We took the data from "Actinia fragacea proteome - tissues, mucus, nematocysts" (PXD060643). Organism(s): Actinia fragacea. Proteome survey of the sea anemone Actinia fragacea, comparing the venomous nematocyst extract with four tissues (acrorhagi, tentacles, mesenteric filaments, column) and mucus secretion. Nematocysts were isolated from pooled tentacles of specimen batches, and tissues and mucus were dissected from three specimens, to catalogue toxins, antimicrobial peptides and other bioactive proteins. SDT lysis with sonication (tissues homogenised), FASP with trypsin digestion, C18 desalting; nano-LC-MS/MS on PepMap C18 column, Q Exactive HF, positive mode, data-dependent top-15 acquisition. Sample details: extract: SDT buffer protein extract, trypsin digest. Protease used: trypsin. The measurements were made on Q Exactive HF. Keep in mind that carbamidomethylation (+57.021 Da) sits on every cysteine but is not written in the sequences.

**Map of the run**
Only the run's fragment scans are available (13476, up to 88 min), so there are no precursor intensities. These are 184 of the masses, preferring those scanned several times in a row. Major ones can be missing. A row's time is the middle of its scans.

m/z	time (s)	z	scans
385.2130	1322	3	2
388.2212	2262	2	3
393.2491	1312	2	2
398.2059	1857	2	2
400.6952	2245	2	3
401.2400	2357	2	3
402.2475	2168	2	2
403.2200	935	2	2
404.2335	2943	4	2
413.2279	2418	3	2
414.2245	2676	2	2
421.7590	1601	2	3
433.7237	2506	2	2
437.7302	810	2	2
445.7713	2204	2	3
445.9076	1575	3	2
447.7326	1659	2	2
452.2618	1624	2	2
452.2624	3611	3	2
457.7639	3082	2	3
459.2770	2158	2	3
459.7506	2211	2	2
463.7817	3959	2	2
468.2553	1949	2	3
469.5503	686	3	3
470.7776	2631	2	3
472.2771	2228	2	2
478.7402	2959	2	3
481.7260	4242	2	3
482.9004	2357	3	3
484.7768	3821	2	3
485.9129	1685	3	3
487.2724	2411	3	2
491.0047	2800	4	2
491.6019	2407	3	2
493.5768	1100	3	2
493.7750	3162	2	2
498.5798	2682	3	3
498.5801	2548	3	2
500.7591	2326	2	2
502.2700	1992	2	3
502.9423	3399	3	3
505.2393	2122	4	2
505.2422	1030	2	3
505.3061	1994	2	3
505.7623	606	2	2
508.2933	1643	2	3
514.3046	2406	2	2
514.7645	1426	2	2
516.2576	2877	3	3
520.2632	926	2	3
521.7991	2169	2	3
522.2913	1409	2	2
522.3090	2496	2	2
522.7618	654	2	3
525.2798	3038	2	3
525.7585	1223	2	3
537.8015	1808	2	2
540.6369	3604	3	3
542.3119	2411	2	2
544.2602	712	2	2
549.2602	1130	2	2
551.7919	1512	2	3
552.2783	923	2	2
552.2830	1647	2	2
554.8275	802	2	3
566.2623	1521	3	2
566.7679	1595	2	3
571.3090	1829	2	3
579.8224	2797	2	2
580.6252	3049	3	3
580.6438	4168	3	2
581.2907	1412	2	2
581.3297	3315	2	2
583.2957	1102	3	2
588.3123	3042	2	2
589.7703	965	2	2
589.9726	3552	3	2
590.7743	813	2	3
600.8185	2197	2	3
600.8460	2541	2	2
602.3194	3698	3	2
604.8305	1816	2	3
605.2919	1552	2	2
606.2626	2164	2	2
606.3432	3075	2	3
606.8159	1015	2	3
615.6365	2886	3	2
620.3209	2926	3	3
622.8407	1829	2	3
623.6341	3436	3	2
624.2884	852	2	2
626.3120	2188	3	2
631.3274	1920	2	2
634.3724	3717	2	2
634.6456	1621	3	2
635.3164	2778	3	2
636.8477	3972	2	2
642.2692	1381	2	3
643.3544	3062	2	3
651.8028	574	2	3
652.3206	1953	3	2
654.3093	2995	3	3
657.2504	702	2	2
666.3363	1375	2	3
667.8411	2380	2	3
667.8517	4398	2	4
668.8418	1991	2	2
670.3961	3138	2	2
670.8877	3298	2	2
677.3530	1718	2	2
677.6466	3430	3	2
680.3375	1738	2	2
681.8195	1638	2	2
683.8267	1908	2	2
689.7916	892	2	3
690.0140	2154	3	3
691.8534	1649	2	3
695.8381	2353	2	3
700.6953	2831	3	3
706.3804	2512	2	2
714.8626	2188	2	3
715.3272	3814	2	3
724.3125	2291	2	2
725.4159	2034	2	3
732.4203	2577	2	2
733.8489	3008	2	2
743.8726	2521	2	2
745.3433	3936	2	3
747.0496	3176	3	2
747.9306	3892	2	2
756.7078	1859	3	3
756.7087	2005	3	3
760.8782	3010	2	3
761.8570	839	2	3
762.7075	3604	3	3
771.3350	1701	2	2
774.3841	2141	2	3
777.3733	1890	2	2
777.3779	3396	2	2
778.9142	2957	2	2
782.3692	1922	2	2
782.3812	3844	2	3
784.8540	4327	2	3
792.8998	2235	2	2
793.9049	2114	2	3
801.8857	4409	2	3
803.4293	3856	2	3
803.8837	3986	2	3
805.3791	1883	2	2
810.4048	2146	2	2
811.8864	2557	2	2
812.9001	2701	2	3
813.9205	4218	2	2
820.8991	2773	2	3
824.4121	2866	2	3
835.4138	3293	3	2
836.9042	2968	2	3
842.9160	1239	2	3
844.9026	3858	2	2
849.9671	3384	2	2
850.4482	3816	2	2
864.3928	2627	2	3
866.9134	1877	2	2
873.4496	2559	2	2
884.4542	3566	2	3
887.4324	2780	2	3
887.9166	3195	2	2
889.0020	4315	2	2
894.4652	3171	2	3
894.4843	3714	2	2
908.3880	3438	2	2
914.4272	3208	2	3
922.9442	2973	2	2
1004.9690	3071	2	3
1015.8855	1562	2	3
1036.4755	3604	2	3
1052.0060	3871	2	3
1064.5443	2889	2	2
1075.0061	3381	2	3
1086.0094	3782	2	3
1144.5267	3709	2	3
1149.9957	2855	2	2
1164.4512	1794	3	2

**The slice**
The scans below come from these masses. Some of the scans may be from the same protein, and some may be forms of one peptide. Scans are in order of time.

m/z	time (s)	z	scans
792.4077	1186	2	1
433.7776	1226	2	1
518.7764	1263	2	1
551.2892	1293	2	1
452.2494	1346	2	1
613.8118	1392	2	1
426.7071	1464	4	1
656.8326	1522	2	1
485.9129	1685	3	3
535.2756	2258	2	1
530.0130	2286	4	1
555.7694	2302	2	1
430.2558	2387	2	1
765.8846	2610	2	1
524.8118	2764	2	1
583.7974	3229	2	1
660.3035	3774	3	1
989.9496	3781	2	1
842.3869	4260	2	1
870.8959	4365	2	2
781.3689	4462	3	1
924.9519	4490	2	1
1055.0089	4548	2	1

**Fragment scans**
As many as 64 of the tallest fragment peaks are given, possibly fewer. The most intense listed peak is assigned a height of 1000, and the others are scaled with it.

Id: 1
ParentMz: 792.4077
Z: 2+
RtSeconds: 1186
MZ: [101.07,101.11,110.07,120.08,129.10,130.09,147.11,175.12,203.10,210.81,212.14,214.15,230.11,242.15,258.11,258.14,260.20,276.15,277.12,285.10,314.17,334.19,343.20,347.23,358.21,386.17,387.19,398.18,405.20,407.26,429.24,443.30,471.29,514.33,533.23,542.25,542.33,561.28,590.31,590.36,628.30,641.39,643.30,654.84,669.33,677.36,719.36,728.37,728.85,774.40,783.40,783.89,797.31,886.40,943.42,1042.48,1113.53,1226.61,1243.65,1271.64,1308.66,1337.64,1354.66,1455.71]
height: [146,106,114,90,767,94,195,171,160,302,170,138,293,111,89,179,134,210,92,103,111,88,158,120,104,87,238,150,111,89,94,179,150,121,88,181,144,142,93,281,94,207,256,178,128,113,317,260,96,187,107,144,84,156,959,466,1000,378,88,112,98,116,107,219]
Leading candidate: KTQIAVGGWTHEEK, 0.90
Fragment matches: {"y10": 1113.53, "y8": 943.42, "y1-H2O": 129.10, "y11": 1226.61, "b13 2+": 719.36, "int TQ": 230.11, "y5": 643.30, "y3-H2O": 387.19, "y13": 1455.71, "y2": 276.15, "b6": 641.39, "y1": 147.11, "y4": 542.25, "y2-H2O": 258.14, "a4": 443.30, "b12 2+": 654.84, "b2-H2O": 212.14, "int TQI": 343.20, "y7": 886.40, "b4": 471.29, "immonium Q": 101.07, "b5": 542.33, "parent-NH3 2+": 783.89, "int QI-CO": 214.15, "y12-NH3 2+": 669.33, "a5": 514.33, "y12-NH3": 1337.64, "immonium H": 110.07, "int QI": 242.15, "y3": 405.20, "parent-H2O 2+": 783.40, "y12": 1354.66, "a1": 101.11, "b3": 358.21, "b12": 1308.66, "y1-NH3": 130.09, "b11 2+": 590.31}

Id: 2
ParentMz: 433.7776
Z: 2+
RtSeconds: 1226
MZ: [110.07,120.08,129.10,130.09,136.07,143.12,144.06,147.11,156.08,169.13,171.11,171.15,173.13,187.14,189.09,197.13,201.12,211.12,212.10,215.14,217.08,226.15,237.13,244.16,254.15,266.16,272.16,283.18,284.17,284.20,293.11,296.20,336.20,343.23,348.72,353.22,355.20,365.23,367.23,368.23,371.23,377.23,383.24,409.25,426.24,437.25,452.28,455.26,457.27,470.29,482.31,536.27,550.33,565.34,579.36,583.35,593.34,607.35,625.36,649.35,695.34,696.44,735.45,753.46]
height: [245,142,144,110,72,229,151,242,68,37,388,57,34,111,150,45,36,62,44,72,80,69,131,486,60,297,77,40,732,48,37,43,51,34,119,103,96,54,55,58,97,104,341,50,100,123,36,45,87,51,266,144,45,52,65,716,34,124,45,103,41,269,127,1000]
Leading candidate: LGLTVVHK, 0.99
Fragment matches: {"y7": 753.46, "y2": 284.17, "y5": 583.35, "b2": 171.11, "y3": 383.24, "y2-H2O": 266.16, "y6": 696.44, "y4": 482.31, "immonium H": 110.07, "y1": 147.11, "a2": 143.12, "y1-H2O": 129.10, "int VH": 237.13, "y7-H2O": 735.45, "int TVVH": 437.25, "y6 2+": 348.72, "int LT-CO": 187.14, "y1-NH3": 130.09, "y7 2+": 377.23, "int GLTV": 371.23, "int GLT": 272.16, "int LT": 215.14, "int GLT-H2O": 254.15, "y7-H2O 2+": 368.23, "b4-H2O": 367.23, "y3-H2O": 365.23, "y5-H2O": 565.34, "int VVH": 336.20, "b3": 284.20, "int LT-H2O": 197.13, "y5-H2O 2+": 283.18, "int TV": 201.12, "int TV-CO": 173.13}

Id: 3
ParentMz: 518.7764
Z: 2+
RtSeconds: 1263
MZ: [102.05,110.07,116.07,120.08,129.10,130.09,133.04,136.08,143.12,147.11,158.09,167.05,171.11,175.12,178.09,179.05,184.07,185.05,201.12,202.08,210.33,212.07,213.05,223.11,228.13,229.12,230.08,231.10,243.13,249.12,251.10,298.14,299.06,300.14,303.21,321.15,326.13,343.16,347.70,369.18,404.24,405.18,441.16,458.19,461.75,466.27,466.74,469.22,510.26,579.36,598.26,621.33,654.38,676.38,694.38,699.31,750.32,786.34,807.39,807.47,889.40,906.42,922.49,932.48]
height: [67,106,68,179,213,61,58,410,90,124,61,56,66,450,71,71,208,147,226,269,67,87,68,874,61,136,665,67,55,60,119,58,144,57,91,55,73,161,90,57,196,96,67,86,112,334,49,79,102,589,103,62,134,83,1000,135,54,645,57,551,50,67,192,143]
Leading candidate: NDLDLYKR, 0.99
Fragment matches: {"y5": 694.38, "b2": 230.08, "y4": 579.36, "y6": 807.47, "y1": 175.12, "immonium Y": 136.08, "y3": 466.27, "a2": 202.08, "int DL-CO": 201.12, "y6 2+": 404.24, "y7": 922.49, "b3": 343.16, "int DL": 229.12, "y7 2+": 461.75, "parent-NH3 2+": 510.26, "y2": 303.21, "y5 2+": 347.70, "b2-H2O": 212.07, "b4": 458.19, "y5-H2O": 676.38, "b3-NH3": 326.13, "b2-NH3": 213.05, "b4-NH3": 441.16, "y1-NH3": 158.09}

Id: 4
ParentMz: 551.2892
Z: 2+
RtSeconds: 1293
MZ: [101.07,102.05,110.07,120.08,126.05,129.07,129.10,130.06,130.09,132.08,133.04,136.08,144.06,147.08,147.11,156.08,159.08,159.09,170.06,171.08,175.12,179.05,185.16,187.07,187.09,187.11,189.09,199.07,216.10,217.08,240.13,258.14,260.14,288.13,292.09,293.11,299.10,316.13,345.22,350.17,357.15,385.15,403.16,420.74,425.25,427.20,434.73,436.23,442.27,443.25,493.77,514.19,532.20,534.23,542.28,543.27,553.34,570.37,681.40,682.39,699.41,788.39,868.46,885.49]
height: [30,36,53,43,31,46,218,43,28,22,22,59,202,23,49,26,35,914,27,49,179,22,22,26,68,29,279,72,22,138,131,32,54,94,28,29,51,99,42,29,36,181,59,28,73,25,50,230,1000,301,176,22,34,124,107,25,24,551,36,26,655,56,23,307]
Leading candidate: DTWEKPGIR, 0.99
Fragment matches: {"y4": 442.27, "immonium W": 159.09, "y6": 699.41, "y5": 570.37, "y7": 885.49, "y7 2+": 443.25, "a2": 189.09, "b3-H2O": 385.15, "y1": 175.12, "y8 2+": 493.77, "b2": 217.08, "int EK-H2O": 240.13, "parent-H2O 2+": 542.28, "int WE": 316.13, "int TW": 288.13, "y4-NH3": 425.25, "b2-H2O": 199.07, "b3": 403.16, "int TW-CO": 260.14, "y7-NH3 2+": 434.73, "y3": 345.22, "immonium E": 102.05, "y6-H2O": 681.40, "b4": 532.20, "int EK": 258.14, "y6-NH3": 682.39, "y5-NH3": 553.34, "y7-NH3": 868.46, "b4-H2O": 514.19}

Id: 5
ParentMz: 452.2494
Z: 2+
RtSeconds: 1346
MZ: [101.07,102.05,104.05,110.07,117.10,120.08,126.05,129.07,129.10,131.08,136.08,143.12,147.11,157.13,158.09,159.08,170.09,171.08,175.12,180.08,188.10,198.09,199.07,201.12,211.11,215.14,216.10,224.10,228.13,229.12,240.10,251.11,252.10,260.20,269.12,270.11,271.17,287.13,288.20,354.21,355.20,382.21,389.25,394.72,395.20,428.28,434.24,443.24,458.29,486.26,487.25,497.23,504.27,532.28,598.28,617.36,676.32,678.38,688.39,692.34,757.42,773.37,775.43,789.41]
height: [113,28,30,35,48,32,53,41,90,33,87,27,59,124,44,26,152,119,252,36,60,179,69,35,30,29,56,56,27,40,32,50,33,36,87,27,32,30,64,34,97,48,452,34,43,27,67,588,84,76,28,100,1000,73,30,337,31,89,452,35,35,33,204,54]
Leading candidate: QSAIDTLR, 0.99
Fragment matches: {"y4": 504.27, "parent-H2O 2+": 443.24, "y3": 389.25, "y6": 688.39, "y5": 617.36, "y1": 175.12, "y7": 775.43, "b2-H2O": 198.09, "a1": 101.07, "b5-H2O": 497.23, "b3-H2O": 269.12, "y4-H2O": 486.26, "b2-NH3": 199.07, "y2": 288.20, "a2": 188.10, "b2": 216.10, "b4-H2O": 382.21, "y1-NH3": 158.09, "int ID": 229.12, "y7-H2O": 757.42, "int ID-CO": 201.12, "int SA-CO": 131.08, "y2-NH3": 271.17, "b6-H2O": 598.28, "b3": 287.13, "int TL": 215.14, "y4-NH3": 487.25, "b3-NH3": 270.11, "int SA": 159.08}

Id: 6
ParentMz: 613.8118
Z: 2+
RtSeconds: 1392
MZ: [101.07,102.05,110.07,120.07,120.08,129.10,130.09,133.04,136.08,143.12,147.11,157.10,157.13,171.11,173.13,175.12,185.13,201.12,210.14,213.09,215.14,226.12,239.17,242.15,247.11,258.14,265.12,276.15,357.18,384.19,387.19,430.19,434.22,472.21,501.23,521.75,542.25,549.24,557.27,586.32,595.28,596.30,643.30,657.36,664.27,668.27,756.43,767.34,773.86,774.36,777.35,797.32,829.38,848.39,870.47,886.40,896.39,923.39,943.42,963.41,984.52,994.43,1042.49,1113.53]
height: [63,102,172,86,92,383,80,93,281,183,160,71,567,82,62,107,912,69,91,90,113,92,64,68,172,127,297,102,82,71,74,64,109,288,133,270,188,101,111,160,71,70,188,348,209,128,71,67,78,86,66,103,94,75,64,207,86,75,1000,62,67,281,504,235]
Against scan 1, the neutral mass is about 357.19 Da lighter. Shared peaks include that scan's y1, y2, y4, y5, y7, y8 and y10.
Leading candidate: IAVGGWTHEEK, 0.99
Fragment matches: {"y8": 943.42, "b2": 185.13, "a2": 157.13, "y9": 1042.49, "y1-H2O": 129.10, "y8 2+": 472.21, "y9 2+": 521.75, "y10": 1113.53, "y7": 886.40, "y4": 542.25, "y5": 643.30, "int AV-CO": 143.12, "immonium H": 110.07, "y1": 147.11, "y2-H2O": 258.14, "y10 2+": 557.27, "immonium E": 102.05, "y2": 276.15, "y6": 829.38, "int AV": 171.11, "y1-NH3": 130.09, "y3-H2O": 387.19, "int VG": 157.10}

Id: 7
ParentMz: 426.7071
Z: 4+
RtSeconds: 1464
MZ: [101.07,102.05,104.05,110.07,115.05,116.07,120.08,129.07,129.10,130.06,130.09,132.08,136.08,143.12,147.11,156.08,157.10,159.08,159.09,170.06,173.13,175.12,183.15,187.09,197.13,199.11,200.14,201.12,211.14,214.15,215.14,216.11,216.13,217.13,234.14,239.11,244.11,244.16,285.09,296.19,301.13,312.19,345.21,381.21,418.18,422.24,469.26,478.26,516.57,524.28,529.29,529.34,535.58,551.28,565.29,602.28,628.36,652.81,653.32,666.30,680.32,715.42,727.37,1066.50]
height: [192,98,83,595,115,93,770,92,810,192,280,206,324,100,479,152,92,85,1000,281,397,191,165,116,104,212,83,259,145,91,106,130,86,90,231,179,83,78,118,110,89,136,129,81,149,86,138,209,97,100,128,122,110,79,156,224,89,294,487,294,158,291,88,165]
Leading candidate: VGGWTHEEKDSPFSK, 0.99
Fragment matches: {"immonium W": 159.09, "a2": 129.10, "immonium F": 120.08, "immonium H": 110.07, "y1": 147.11, "y11 2+": 652.81, "y1-NH3": 130.09, "y2": 234.14, "y10 2+": 602.28, "y4": 478.26, "int TH": 239.11, "y9": 1066.50, "y6": 680.32, "y5": 565.29, "int GW-CO": 216.11, "int GG": 115.05, "y14 3+": 535.58, "immonium E": 102.05, "y13 3+": 516.57, "b2": 157.10, "int GGW": 301.13, "y2-H2O": 216.13, "int GW": 244.11, "y3": 381.21}

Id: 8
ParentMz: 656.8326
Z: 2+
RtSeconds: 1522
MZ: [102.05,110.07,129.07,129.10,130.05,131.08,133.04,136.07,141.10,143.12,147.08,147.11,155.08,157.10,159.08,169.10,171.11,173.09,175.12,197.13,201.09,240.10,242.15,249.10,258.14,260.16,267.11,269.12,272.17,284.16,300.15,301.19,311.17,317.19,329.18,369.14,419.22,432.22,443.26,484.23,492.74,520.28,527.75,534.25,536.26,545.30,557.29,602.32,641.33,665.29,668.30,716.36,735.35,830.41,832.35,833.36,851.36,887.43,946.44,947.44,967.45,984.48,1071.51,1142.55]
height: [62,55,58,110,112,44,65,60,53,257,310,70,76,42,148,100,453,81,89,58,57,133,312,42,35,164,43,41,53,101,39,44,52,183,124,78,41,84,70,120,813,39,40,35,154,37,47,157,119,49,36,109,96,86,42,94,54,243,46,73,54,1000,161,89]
Leading candidate: GLASPGNNGLDAAR, 0.99
Fragment matches: {"y10": 984.48, "y10 2+": 492.74, "b2": 171.11, "b3": 242.15, "a2": 143.12, "y9": 887.43, "y3": 317.19, "y11": 1071.51, "y6": 602.32, "y11 2+": 536.26, "int AS": 159.08, "b4": 329.18, "y10-NH3 2+": 484.23, "y7": 716.36, "y1": 175.12, "y12": 1142.55, "y8": 830.41, "y4": 432.22, "int PG": 155.08, "y10-NH3": 967.45, "b4-H2O": 311.17, "a4": 301.19, "int AS-CO": 131.08, "int PGN": 269.12, "y11-NH3 2+": 527.75, "int LDA": 300.15, "y5": 545.30}

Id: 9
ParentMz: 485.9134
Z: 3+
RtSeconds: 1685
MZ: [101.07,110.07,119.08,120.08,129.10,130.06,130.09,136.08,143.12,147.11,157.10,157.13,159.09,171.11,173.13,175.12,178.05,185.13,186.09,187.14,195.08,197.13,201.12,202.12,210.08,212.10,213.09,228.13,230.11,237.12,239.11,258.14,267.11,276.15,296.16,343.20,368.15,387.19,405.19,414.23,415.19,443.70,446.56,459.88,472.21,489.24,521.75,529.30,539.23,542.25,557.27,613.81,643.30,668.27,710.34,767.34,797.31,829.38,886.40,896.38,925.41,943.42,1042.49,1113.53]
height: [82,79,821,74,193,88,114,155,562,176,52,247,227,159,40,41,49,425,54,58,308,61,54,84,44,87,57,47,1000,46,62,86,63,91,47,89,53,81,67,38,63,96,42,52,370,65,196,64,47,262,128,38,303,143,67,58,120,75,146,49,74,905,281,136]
Against scan 1, this peptide measures about 128.08 Da lighter. The peaks in common include scan 1's y1, y2, y3, y4, y5, y7, y8 and y10.
Leading candidate: TQIAVGGWTHEEK, 0.99
Fragment matches: {"b2": 230.11, "y8": 943.42, "int AV-CO": 143.12, "int IA": 185.13, "y8 2+": 472.21, "y5": 643.30, "y9": 1042.49, "y4": 542.25, "int IA-CO": 157.13, "immonium W": 159.09, "y9 2+": 521.75, "y1-H2O": 129.10, "y1": 147.11, "int AV": 171.11, "y7": 886.40, "y10": 1113.53, "y10 2+": 557.27, "y1-NH3": 130.09, "y7 2+": 443.70, "y2": 276.15, "b3": 343.20, "b2-H2O": 212.10, "y2-H2O": 258.14, "a2": 202.12, "immonium Q": 101.07, "y3-H2O": 387.19, "immonium H": 110.07, "y6": 829.38, "y8-H2O": 925.41, "y3": 405.19, "int HE": 267.11, "y6 2+": 415.19, "int TH": 239.11, "b2-NH3": 213.09, "int THE": 368.15, "int VG": 157.10, "int AVG": 228.13, "b4": 414.23, "y11 2+": 613.81}

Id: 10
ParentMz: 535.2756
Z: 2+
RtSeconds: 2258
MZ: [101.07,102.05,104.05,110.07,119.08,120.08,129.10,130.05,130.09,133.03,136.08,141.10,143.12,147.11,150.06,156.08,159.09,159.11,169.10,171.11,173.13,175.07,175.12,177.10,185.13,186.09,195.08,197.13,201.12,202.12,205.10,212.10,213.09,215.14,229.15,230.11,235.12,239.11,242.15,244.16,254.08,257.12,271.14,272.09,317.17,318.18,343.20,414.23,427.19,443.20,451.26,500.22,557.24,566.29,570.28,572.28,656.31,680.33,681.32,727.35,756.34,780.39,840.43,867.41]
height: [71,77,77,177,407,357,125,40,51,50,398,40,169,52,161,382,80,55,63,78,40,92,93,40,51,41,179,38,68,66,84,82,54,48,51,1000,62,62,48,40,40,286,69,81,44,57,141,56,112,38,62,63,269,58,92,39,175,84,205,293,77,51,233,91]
Relative to scan 9, this peptide measures about 386.18 Da lighter. The peaks in common include scan 9's b2, b3 and b4. Moved by the same mass: that scan's y4 to 156.08 (y1 here), y5 to 257.12 (y2 here), y6 to 443.20 (y3 here), y7 to 500.22 (y4 here), y8 to 557.24 (y5 here).
Leading candidate: TQIAVGGWTH, 0.99
Fragment matches: {"b2": 230.11, "y1": 156.08, "y7": 727.35, "y2": 257.12, "y5": 557.24, "y8": 840.43, "immonium H": 110.07, "y6": 656.31, "int AV-CO": 143.12, "b3": 343.20, "b2-H2O": 212.10, "immonium W": 159.09, "int AV": 171.11, "immonium Q": 101.07, "a2": 202.12, "y4": 500.22, "y2-H2O": 239.11, "b4": 414.23, "b2-NH3": 213.09, "int IA": 185.13, "int QI": 242.15, "y3": 443.20}

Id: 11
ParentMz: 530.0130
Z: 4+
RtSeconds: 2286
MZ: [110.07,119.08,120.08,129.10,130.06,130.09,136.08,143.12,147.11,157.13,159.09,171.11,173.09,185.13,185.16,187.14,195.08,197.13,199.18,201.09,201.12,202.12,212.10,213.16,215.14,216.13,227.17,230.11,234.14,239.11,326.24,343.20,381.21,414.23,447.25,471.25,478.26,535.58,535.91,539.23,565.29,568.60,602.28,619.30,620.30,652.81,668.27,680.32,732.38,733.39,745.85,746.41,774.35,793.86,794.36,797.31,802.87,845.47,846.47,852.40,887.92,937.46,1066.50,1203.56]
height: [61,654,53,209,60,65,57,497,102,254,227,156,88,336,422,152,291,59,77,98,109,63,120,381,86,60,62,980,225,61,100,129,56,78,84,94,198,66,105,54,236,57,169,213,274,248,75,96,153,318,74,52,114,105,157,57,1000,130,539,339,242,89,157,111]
Compared with scan 7, this peptide measures about 413.22 Da heavier. The peaks in common include scan 7's y3, y4, y5, y6, y9, y10 2+, y11 2+ and y14 3+.
Leading candidate: TQIAVGGWTHEEKDSPFSK, 0.99
Fragment matches: {"y14 2+": 802.87, "b2": 230.11, "int AV-CO": 143.12, "y15 2+": 852.40, "int IA": 185.13, "int IA-CO": 157.13, "y11 2+": 652.81, "y16 2+": 887.92, "y5": 565.29, "immonium W": 159.09, "y2": 234.14, "y1-H2O": 129.10, "y4": 478.26, "y10 2+": 602.28, "y9": 1066.50, "y14-H2O 2+ isotope": 794.36, "int AV": 171.11, "b3": 343.20, "b2-H2O": 212.10, "y13 2+": 774.35, "y10": 1203.56, "y14-H2O 2+": 793.86, "y14 3+ isotope": 535.91, "y1": 147.11, "y6": 680.32, "y8": 937.46, "b4": 414.23, "y12 2+": 745.85, "y14 3+": 535.58, "y1-NH3": 130.09, "a2": 202.12, "immonium H": 110.07, "int TH": 239.11, "y2-H2O": 216.13, "y15 3+": 568.60, "y3": 381.21, "immonium F": 120.08}

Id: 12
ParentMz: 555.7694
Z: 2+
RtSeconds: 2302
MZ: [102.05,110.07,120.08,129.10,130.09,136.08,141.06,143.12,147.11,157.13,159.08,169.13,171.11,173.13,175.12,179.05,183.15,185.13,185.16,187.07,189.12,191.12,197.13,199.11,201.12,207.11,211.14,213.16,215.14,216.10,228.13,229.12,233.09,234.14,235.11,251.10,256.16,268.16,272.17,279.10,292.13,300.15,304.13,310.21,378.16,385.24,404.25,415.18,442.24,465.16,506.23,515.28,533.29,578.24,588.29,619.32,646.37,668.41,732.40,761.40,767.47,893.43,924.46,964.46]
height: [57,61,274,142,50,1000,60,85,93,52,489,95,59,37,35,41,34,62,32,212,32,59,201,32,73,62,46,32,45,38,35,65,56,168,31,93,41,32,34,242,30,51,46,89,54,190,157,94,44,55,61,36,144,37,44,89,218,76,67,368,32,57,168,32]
Leading candidate: DAYDIEGISK, 0.99
Fragment matches: {"immonium Y": 136.08, "a2": 159.08, "y7": 761.40, "int YD": 279.10, "y6": 646.37, "b2": 187.07, "y2": 234.14, "y8": 924.46, "y4": 404.25, "y5": 533.29, "y1-H2O": 129.10, "int DIEG": 415.18, "y1": 147.11, "int YD-CO": 251.10, "int GI-CO": 143.12, "int IS": 201.12, "int DI": 229.12, "int AY-CO": 207.11, "int GI": 171.11, "immonium E": 102.05, "b4": 465.16, "int IEG": 300.15, "y1-NH3": 130.09, "b5": 578.24, "int IS-CO": 173.13, "y5-H2O": 515.28, "int AY": 235.11}

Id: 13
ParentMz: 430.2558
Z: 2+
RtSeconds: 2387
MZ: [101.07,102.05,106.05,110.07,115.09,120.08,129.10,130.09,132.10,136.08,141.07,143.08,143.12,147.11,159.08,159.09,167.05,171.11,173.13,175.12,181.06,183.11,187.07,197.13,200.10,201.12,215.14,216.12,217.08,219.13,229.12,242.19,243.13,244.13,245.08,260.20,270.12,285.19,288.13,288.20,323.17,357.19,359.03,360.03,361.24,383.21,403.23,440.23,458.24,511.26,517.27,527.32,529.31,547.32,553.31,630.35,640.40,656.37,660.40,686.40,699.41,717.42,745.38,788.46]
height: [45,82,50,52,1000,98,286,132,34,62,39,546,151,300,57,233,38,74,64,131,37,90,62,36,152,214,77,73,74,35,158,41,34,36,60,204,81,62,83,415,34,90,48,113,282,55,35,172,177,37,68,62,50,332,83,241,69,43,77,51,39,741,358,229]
Leading candidate: AAGLWTIK, 0.99
Fragment matches: {"a2": 115.09, "y6": 717.42, "b2": 143.08, "y4": 547.32, "y1": 147.11, "y1-H2O": 129.10, "y3": 361.24, "immonium W": 159.09, "y7": 788.46, "y2": 260.20, "int GLWT": 458.24, "b3": 200.10, "int GL-CO": 143.12, "y1-NH3": 130.09, "int GLW": 357.19, "int WT": 288.13, "int WT-H2O": 270.12, "int TI": 215.14, "y5": 660.40, "int GL": 171.11, "y4-H2O": 529.31, "y2-H2O": 242.19, "y6-H2O": 699.41, "int TI-H2O": 197.13}

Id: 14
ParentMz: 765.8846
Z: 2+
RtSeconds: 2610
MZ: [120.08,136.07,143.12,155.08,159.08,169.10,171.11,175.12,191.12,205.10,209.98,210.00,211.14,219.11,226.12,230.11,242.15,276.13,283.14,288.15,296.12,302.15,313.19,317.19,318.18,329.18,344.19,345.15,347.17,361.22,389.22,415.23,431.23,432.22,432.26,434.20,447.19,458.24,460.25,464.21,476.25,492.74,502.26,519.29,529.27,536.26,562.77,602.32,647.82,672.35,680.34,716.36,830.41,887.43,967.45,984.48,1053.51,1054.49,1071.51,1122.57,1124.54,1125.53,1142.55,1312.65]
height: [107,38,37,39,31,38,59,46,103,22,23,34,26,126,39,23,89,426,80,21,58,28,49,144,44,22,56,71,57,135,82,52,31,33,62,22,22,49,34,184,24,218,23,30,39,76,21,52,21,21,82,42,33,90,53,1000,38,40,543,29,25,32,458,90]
Against scan 8, the neutral mass is about 218.10 Da heavier. Recurring here: that scan's y7, y8, y9, y10, y10 2+, y11, y11 2+ and y12. Moved by the same mass: scan 8's b2 to 389.22 (b4 here), b3 to 460.25 (b5 here).
Leading candidate: AFGLASPGNNGLDAAR, 0.99
Fragment matches: {"y10": 984.48, "y11": 1071.51, "y12": 1142.55, "b3": 276.13, "y10 2+": 492.74, "y3": 317.19, "a4": 361.22, "b2": 219.11, "immonium F": 120.08, "a2": 191.12, "y14": 1312.65, "y9": 887.43, "int GLA": 242.15, "b4": 389.22, "y11 2+": 536.26, "a5": 432.26, "int GL": 171.11, "y10-NH3": 967.45, "y6": 602.32, "y1": 175.12, "int FGL": 318.18, "y7": 716.36, "y11-NH3": 1054.49, "int PG": 155.08, "b6-H2O": 529.27, "y11-H2O": 1053.51, "int GL-CO": 143.12, "b5": 460.25, "y4": 432.22, "y8": 830.41, "y12-NH3": 1125.53, "int AS": 159.08, "y12-H2O": 1124.54, "int FG": 205.10, "int GLAS": 329.18, "y14-H2O 2+": 647.82, "y12-H2O 2+": 562.77}

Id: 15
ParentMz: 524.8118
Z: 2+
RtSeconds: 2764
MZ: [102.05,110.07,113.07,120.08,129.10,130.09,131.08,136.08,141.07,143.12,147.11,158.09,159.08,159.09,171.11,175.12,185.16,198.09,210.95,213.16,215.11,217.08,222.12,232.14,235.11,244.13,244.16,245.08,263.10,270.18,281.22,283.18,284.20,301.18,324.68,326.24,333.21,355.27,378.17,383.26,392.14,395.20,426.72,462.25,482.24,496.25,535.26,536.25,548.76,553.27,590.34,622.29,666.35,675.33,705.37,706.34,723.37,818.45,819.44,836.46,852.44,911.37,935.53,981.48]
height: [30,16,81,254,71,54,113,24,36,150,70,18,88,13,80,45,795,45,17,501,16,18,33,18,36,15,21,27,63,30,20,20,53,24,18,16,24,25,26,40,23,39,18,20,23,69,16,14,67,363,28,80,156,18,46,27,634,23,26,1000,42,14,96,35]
Leading candidate: IVLGLGTYGR, 0.99
Fragment matches: {"y8": 836.46, "a2": 185.16, "y7": 723.37, "b2": 213.16, "y5": 553.27, "y6": 666.35, "int LG-CO": 143.12, "int GT-CO": 131.08, "y9": 935.53, "int GT": 159.08, "int LG": 171.11, "y4": 496.25, "int LGL": 284.20, "y7-H2O": 705.37, "y1": 175.12, "b4": 383.26, "y3": 395.20, "int GT-H2O": 141.07, "int VLG": 270.18, "y7-NH3": 706.34, "y3-NH3": 378.17, "y8-NH3": 819.44, "a4": 355.27, "immonium Y": 136.08, "y8-H2O": 818.45, "y2": 232.14, "y1-NH3": 158.09, "y6-H2O 2+": 324.68, "b3": 326.24, "y2-NH3": 215.11, "y5-H2O": 535.26, "y5-NH3": 536.25}

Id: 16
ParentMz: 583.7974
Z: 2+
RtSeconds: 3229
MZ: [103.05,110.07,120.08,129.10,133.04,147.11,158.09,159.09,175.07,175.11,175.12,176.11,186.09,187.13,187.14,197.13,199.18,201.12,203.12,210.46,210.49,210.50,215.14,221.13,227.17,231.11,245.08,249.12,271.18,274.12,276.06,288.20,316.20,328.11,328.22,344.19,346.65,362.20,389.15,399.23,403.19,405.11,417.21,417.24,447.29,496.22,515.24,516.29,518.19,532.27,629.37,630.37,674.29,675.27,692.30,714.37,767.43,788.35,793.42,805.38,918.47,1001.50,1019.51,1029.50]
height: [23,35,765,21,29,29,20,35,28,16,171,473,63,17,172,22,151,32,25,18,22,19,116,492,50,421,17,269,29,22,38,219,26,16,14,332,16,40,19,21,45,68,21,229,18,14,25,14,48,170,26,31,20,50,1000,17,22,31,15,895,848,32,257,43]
Leading candidate: FTLLCDELR, 0.99
Fragment matches: {"y5": 692.30, "y6": 805.38, "y7": 918.47, "immonium F": 120.08, "a2": 221.13, "b2-H2O": 231.11, "b3-H2O": 344.19, "b2": 249.12, "y8": 1019.51, "y3": 417.24, "y2": 288.20, "int TL-CO": 187.14, "y1": 175.12, "y4": 532.27, "int LL-CO": 199.18, "int TL": 215.14, "int CDE": 405.11, "y5-NH3": 675.27, "int LL": 227.17, "int LCDE": 518.19, "y6 2+": 403.19, "b3": 362.20, "int CD": 276.06, "y8-H2O": 1001.50, "y6-NH3": 788.35, "immonium C(cam)": 133.04, "y2-NH3": 271.18, "y4-NH3": 515.24, "int TL-H2O": 197.13, "int LC": 274.12, "y3-H2O": 399.23, "y1-NH3": 158.09, "y5-H2O": 674.29, "int LCD": 389.15, "int DE": 245.08, "y5 2+": 346.65, "int TLL": 328.22}

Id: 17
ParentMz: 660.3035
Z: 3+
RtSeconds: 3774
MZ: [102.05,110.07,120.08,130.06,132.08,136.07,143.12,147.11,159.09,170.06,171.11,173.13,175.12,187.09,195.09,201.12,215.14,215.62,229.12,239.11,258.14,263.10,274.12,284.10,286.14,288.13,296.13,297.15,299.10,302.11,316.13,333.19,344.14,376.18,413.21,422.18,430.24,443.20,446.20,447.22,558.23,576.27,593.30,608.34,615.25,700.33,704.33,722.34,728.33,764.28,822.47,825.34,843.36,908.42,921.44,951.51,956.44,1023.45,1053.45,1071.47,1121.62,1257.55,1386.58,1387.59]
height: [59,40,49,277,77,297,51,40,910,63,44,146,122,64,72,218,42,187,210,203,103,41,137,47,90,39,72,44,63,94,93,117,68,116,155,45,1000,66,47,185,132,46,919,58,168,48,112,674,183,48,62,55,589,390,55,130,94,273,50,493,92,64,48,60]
Leading candidate: THGFDGLDLDWEYPGTR, 0.99
Fragment matches: {"y4": 430.24, "y5": 593.30, "immonium W": 159.09, "y6": 722.34, "b8": 843.36, "b10": 1071.47, "y7": 908.42, "immonium Y": 136.07, "y8": 1023.45, "int LD-CO": 201.12, "int LD": 229.12, "b2": 239.11, "y4 2+": 215.62, "b7": 728.33, "b6": 615.25, "y4-NH3": 413.21, "int DW-CO": 274.12, "b5": 558.23, "y1": 175.12, "y3": 333.19, "y6-H2O": 704.33, "b9": 956.44, "int DW": 302.11, "int WE": 316.13, "int DGL": 286.14, "int HG": 195.09, "b3": 296.13, "int DLD": 344.14, "b4": 443.20, "b11": 1257.55, "b12 isotope": 1387.59, "immonium E": 102.05, "b8-H2O": 825.34, "int GL-CO": 143.12, "b10-H2O": 1053.45, "immonium F": 120.08, "a7": 700.33, "b12": 1386.58, "y7-NH3 2+": 446.20, "y5-NH3": 576.27, "b8 2+": 422.18, "y5 2+": 297.15, "int GL": 171.11, "int FD": 263.10, "immonium H": 110.07, "int WE-CO": 288.13}

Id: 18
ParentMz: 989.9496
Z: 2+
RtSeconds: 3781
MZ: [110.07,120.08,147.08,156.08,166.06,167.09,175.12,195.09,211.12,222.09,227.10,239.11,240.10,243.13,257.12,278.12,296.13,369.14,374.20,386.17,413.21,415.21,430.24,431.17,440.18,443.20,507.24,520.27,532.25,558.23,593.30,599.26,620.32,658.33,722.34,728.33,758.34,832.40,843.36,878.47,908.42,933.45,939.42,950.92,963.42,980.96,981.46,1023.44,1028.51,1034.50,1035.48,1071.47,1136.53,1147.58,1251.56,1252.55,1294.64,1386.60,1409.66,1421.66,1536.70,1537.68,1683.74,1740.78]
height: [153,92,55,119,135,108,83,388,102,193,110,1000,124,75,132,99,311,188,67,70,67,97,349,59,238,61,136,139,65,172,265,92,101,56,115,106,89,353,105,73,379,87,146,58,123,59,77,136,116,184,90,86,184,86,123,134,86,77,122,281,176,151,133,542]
Same neutral mass as scan 17, in a different charge state and at about the same time. Shared peaks include that scan's b10, b12, y1, y4, y5, y6, y7 and y8.
Leading candidate: THGFDGLDLDWEYPGTR, 0.99
Fragment matches: {"b2": 239.11, "y15": 1740.78, "int HG": 195.09, "y7": 908.42, "y4": 430.24, "b3": 296.13, "y12": 1421.66, "y5": 593.30, "y9": 1136.53, "y13": 1536.70, "b5": 558.23, "immonium H": 110.07, "y16 2+": 939.42, "y8": 1023.44, "y10 isotope": 1252.55, "y14": 1683.74, "y10": 1251.56, "y6": 722.34, "int HG-CO": 167.09, "b7": 728.33, "b8": 843.36, "a2": 211.12, "b3-H2O": 278.12, "a4": 415.21, "immonium F": 120.08, "b10": 1071.47, "y1": 175.12, "b12": 1386.60, "y4-NH3": 413.21, "b4": 443.20}

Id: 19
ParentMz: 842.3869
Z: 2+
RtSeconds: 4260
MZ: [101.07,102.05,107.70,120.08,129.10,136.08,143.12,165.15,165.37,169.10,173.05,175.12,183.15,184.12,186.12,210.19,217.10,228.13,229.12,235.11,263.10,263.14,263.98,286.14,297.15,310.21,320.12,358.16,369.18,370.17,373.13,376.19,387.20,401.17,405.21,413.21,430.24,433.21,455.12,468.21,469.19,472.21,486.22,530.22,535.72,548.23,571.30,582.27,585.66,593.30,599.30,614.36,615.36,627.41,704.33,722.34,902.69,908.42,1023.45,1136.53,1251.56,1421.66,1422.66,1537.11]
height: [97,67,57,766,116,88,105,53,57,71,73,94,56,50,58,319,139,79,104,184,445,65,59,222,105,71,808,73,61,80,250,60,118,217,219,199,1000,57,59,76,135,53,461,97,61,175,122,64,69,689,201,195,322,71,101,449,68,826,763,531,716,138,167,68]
Relative to scan 18, this peptide measures about 295.13 Da lighter. Shared peaks include scan 18's y4, y5, y6, y7, y8, y9, y10 and y12. Shifted by that mass: that scan's b5 to 263.10 (b2 here), b7 to 433.21 (b4 here), b8 to 548.23 (b5 here).
Leading candidate: FDGLDLDWEYPGTR, 0.99
Fragment matches: {"y4": 430.24, "y7": 908.42, "b3": 320.12, "immonium F": 120.08, "y8": 1023.45, "y10": 1251.56, "y5": 593.30, "y9": 1136.53, "y6": 722.34, "b2": 263.10, "int DGL": 286.14, "a4": 405.21, "int DGLD": 401.17, "y4-NH3": 413.21, "a2": 235.11, "b5": 548.23, "y12 isotope": 1422.66, "y12": 1421.66, "int LD": 229.12, "y6-H2O": 704.33, "b5-H2O": 530.22, "y1": 175.12, "immonium Y": 136.08, "int DG": 173.05, "immonium E": 102.05, "b4": 433.21}

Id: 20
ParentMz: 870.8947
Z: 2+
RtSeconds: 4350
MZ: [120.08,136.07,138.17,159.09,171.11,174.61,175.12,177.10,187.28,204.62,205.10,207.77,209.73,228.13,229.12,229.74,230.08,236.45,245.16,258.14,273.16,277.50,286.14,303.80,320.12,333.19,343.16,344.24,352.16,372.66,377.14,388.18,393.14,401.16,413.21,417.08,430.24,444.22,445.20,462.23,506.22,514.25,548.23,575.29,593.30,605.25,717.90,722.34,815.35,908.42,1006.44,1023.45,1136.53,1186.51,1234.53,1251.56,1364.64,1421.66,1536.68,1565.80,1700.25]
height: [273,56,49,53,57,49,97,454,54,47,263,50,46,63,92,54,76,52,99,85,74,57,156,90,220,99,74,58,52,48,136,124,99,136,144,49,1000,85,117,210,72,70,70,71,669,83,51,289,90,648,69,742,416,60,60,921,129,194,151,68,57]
Compared with scan 19, the neutral mass is about 57.02 Da heavier. Recurring here: scan 19's y4, y5, y6, y7, y8, y9, y10 and y12. Moved by the same mass: scan 19's b2 to 320.12 (b3 here), b3 to 377.14 (b4 here), b5 to 605.25 (b6 here).
Leading candidate: GFDGLDLDWEYPGTR, 0.99
Fragment matches: {"y4": 430.24, "y10": 1251.56, "y8": 1023.45, "y5": 593.30, "y7": 908.42, "a2": 177.10, "y9": 1136.53, "y6": 722.34, "immonium F": 120.08, "b2": 205.10, "b3": 320.12, "y12": 1421.66, "int DGL": 286.14, "y13": 1536.68, "y4-NH3": 413.21, "b4": 377.14, "int DGLD": 401.16, "y11": 1364.64, "y3": 333.19, "y1": 175.12, "int LD": 229.12, "b8-H2O": 815.35, "b6": 605.25, "y5-H2O": 575.29, "y10-NH3": 1234.53, "int GL": 171.11, "immonium Y": 136.07, "immonium W": 159.09}

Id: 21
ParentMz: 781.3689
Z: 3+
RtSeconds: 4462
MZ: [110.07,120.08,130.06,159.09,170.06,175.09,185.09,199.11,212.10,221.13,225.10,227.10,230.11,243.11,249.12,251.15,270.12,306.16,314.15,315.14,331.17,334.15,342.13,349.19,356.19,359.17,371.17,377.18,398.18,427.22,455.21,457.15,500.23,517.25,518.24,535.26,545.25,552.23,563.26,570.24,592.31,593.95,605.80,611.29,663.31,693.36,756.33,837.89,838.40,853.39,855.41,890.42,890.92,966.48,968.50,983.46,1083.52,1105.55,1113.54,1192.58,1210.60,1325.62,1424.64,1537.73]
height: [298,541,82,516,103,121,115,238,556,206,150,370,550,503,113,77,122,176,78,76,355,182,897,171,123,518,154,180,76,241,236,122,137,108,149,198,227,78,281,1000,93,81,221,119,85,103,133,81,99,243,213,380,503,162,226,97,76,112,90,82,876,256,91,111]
Leading candidate: GATFWPEDIDPFLCTHVIHS, 0.99
Fragment matches: {"int PEDID": 570.24, "int PED": 342.13, "y10": 1210.60, "b3-H2O": 212.10, "b3": 230.11, "immonium F": 120.08, "b4-H2O": 359.17, "immonium W": 159.09, "y2": 243.11, "y15 2+ isotope": 890.92, "y15 2+": 890.42, "int PE": 227.10, "immonium H": 110.07, "b5": 563.26, "y11": 1325.62, "y7": 853.39, "int PE-CO": 199.11, "int PEDI": 455.21, "b5-H2O": 545.25, "y10 2+": 605.80, "int TF-CO": 221.13, "a5": 535.26, "int FW": 334.15, "b4": 377.18, "int FW-CO": 306.16, "a4": 349.19, "y8": 966.48, "y2-H2O": 225.10, "y3": 356.19, "int TF": 249.12, "y6": 693.36, "y16 2+": 983.46, "y5": 592.31, "y9": 1113.54, "y11 2+": 663.31, "y10-H2O": 1192.58, "int IH": 251.15}

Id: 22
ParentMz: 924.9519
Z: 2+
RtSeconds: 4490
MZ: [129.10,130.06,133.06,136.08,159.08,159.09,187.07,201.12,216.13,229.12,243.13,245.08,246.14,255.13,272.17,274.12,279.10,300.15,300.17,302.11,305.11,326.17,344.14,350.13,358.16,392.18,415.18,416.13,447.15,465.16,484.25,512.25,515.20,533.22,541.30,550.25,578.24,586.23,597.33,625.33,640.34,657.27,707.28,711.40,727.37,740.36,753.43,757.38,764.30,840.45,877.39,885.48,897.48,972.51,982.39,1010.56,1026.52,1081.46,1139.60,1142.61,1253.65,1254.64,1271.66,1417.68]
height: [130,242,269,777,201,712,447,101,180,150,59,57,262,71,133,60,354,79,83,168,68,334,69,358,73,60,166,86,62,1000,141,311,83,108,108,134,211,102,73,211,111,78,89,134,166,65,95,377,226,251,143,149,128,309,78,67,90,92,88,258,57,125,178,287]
Relative to scan 12, the neutral mass is about 738.37 Da heavier. The peaks in common include that scan's b2, b4 and b5. Shifted by that mass: that scan's y1 to 885.48 (y7 here), y2 to 972.51 (y8 here), y4 to 1142.61 (y10 here), y5 to 1271.66 (y11 here).
Leading candidate: DAYDIEGISKPLDWIN, 0.99
Fragment matches: {"b4": 465.16, "immonium Y": 136.08, "immonium W": 159.09, "b2": 187.07, "y6": 757.38, "b3": 350.13, "int YD": 279.10, "int PLD": 326.17, "int PLDW": 512.25, "y8": 972.51, "b13": 1417.68, "y1": 133.06, "y2": 246.14, "y10": 1142.61, "b7": 764.30, "b5": 578.24, "int PLDWI": 625.33, "a2": 159.08, "int SK": 216.13, "y11": 1271.66, "int DW": 302.11, "int DIEG": 415.18, "y2-NH3": 229.12, "y7": 885.48, "b8": 877.39, "a5": 550.25, "int WI-CO": 272.17, "y11-NH3": 1254.64, "int IS": 201.12, "b6": 707.28, "int WI": 300.17, "int IEG": 300.15, "int DIE": 358.16, "y6-NH3": 740.36, "b4-H2O": 447.15, "int YDI": 392.18, "int DW-CO": 274.12, "int IE": 243.13, "y11-H2O": 1253.65}

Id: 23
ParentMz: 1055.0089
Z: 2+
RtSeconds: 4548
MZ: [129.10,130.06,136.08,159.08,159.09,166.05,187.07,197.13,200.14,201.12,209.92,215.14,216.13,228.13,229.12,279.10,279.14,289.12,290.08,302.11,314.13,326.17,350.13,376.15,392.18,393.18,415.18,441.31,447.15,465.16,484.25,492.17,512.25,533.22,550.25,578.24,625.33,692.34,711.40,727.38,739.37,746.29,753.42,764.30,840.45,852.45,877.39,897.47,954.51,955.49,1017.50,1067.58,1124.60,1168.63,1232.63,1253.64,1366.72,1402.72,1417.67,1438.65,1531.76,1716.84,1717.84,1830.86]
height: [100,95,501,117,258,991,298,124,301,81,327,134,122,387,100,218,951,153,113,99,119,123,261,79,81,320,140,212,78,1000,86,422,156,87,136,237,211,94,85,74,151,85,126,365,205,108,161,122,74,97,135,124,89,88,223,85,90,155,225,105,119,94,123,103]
Relative to scan 22, this peptide measures about 260.11 Da heavier. Shared peaks include scan 22's b2, b3, b4, b5, b7, b8 and b13. Moved by the same mass: that scan's y1 to 393.18 (y3 here), y6 to 1017.50 (y8 here), y8 to 1232.63 (y10 here), y10 to 1402.72 (y12 here), y11 to 1531.76 (y13 here).
Leading candidate: DAYDIEGISKPLDWINIM(ox), 0.99
Fragment matches: {"b4": 465.16, "y1": 166.05, "y2": 279.14, "immonium Y": 136.08, "int IN": 228.13, "b7": 764.30, "y3": 393.18, "int IN-CO": 200.14, "b2": 187.07, "b3": 350.13, "immonium W": 159.09, "b5": 578.24, "b13": 1417.67, "y10": 1232.63, "int YD": 279.10, "int PLDWI": 625.33, "b8": 877.39, "int PLDW": 512.25, "y12": 1402.72, "int PLDWIN": 739.37, "int DIEG": 415.18, "a5": 550.25, "y8": 1017.50, "y2-CH4SO": 215.14, "b15 isotope": 1717.84, "int PLD": 326.17, "int SK": 216.13, "y13": 1531.76, "a2": 159.08, "int DI": 229.12, "int DW": 302.11, "b15": 1716.84, "y5": 692.34, "y10-CH4SO": 1168.63, "b7-H2O": 746.29, "int IS": 201.12, "int YDI": 392.18, "y3-NH3": 376.15, "b4-H2O": 447.15}

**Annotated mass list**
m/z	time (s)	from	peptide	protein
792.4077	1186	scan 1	KTQIAVGGWTHEEK	Acidic mammalian chitinase-like (A0A6P8IZG9)
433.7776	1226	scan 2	LGLTVVHK	Acidic mammalian chitinase-like (A0A6P8IZG9)
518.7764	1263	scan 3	NDLDLYKR	Acidic mammalian chitinase-like (A0A6P8IZG9)
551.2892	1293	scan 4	DTWEKPGIR	Acidic mammalian chitinase-like (A0A6P8IZG9)
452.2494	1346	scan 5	QSAIDTLR	Acidic mammalian chitinase-like (A0A6P8IZG9)
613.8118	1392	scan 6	IAVGGWTHEEK	Acidic mammalian chitinase-like (A0A6P8IZG9)
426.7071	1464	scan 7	VGGWTHEEKDSPFSK	Acidic mammalian chitinase-like (A0A6P8IZG9)
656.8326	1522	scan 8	GLASPGNNGLDAAR	Acidic mammalian chitinase-like (A0A6P8IZG9)
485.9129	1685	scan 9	TQIAVGGWTHEEK	Acidic mammalian chitinase-like (A0A6P8IZG9)
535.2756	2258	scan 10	TQIAVGGWTH	Acidic mammalian chitinase-like (A0A6P8IZG9)
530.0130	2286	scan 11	TQIAVGGWTHEEKDSPFSK	Acidic mammalian chitinase-like (A0A6P8IZG9)
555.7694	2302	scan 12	DAYDIEGISK	Acidic mammalian chitinase-like (A0A6P8IZG9)
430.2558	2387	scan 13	AAGLWTIK	Acidic mammalian chitinase-like (A0A6P8IZG9)
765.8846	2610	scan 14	AFGLASPGNNGLDAAR	Acidic mammalian chitinase-like (A0A6P8IZG9)
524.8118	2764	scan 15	IVLGLGTYGR	Acidic mammalian chitinase-like (A0A6P8IZG9)
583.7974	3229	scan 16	FTLLCDELR	Acidic mammalian chitinase-like (A0A6P8IZG9)
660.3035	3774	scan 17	THGFDGLDLDWEYPGTR	Acidic mammalian chitinase-like (A0A6P8IZG9)
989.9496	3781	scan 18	THGFDGLDLDWEYPGTR	Acidic mammalian chitinase-like (A0A6P8IZG9)
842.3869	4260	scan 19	FDGLDLDWEYPGTR	Acidic mammalian chitinase-like (A0A6P8IZG9)
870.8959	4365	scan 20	GFDGLDLDWEYPGTR	Acidic mammalian chitinase-like (A0A6P8IZG9)
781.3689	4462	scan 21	GATFWPEDIDPFLCTHVIHS	Acidic mammalian chitinase-like (A0A6P8IZG9)
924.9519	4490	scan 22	DAYDIEGISKPLDWIN	Acidic mammalian chitinase-like (A0A6P8IZG9)
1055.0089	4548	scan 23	DAYDIEGISKPLDWINIM(ox)	Acidic mammalian chitinase-like (A0A6P8IZG9)

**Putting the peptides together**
- Scans 1, 2, 3, 4, 5, 6, 7, 8, 9, 10, 11, 12, 13, 14, 15, 16, 17, 18, 19, 20, 21, 22 and 23: 22 peptides of Acidic mammalian chitinase-like (LOC116305530, A0A6P8IZG9, Actinia tenebrosa). These scans cover residues 36-55, 72-79, 91-110, 123-147, 158-166, 188-213, 252-260, 268-293 and 318-325 of its 757 residues.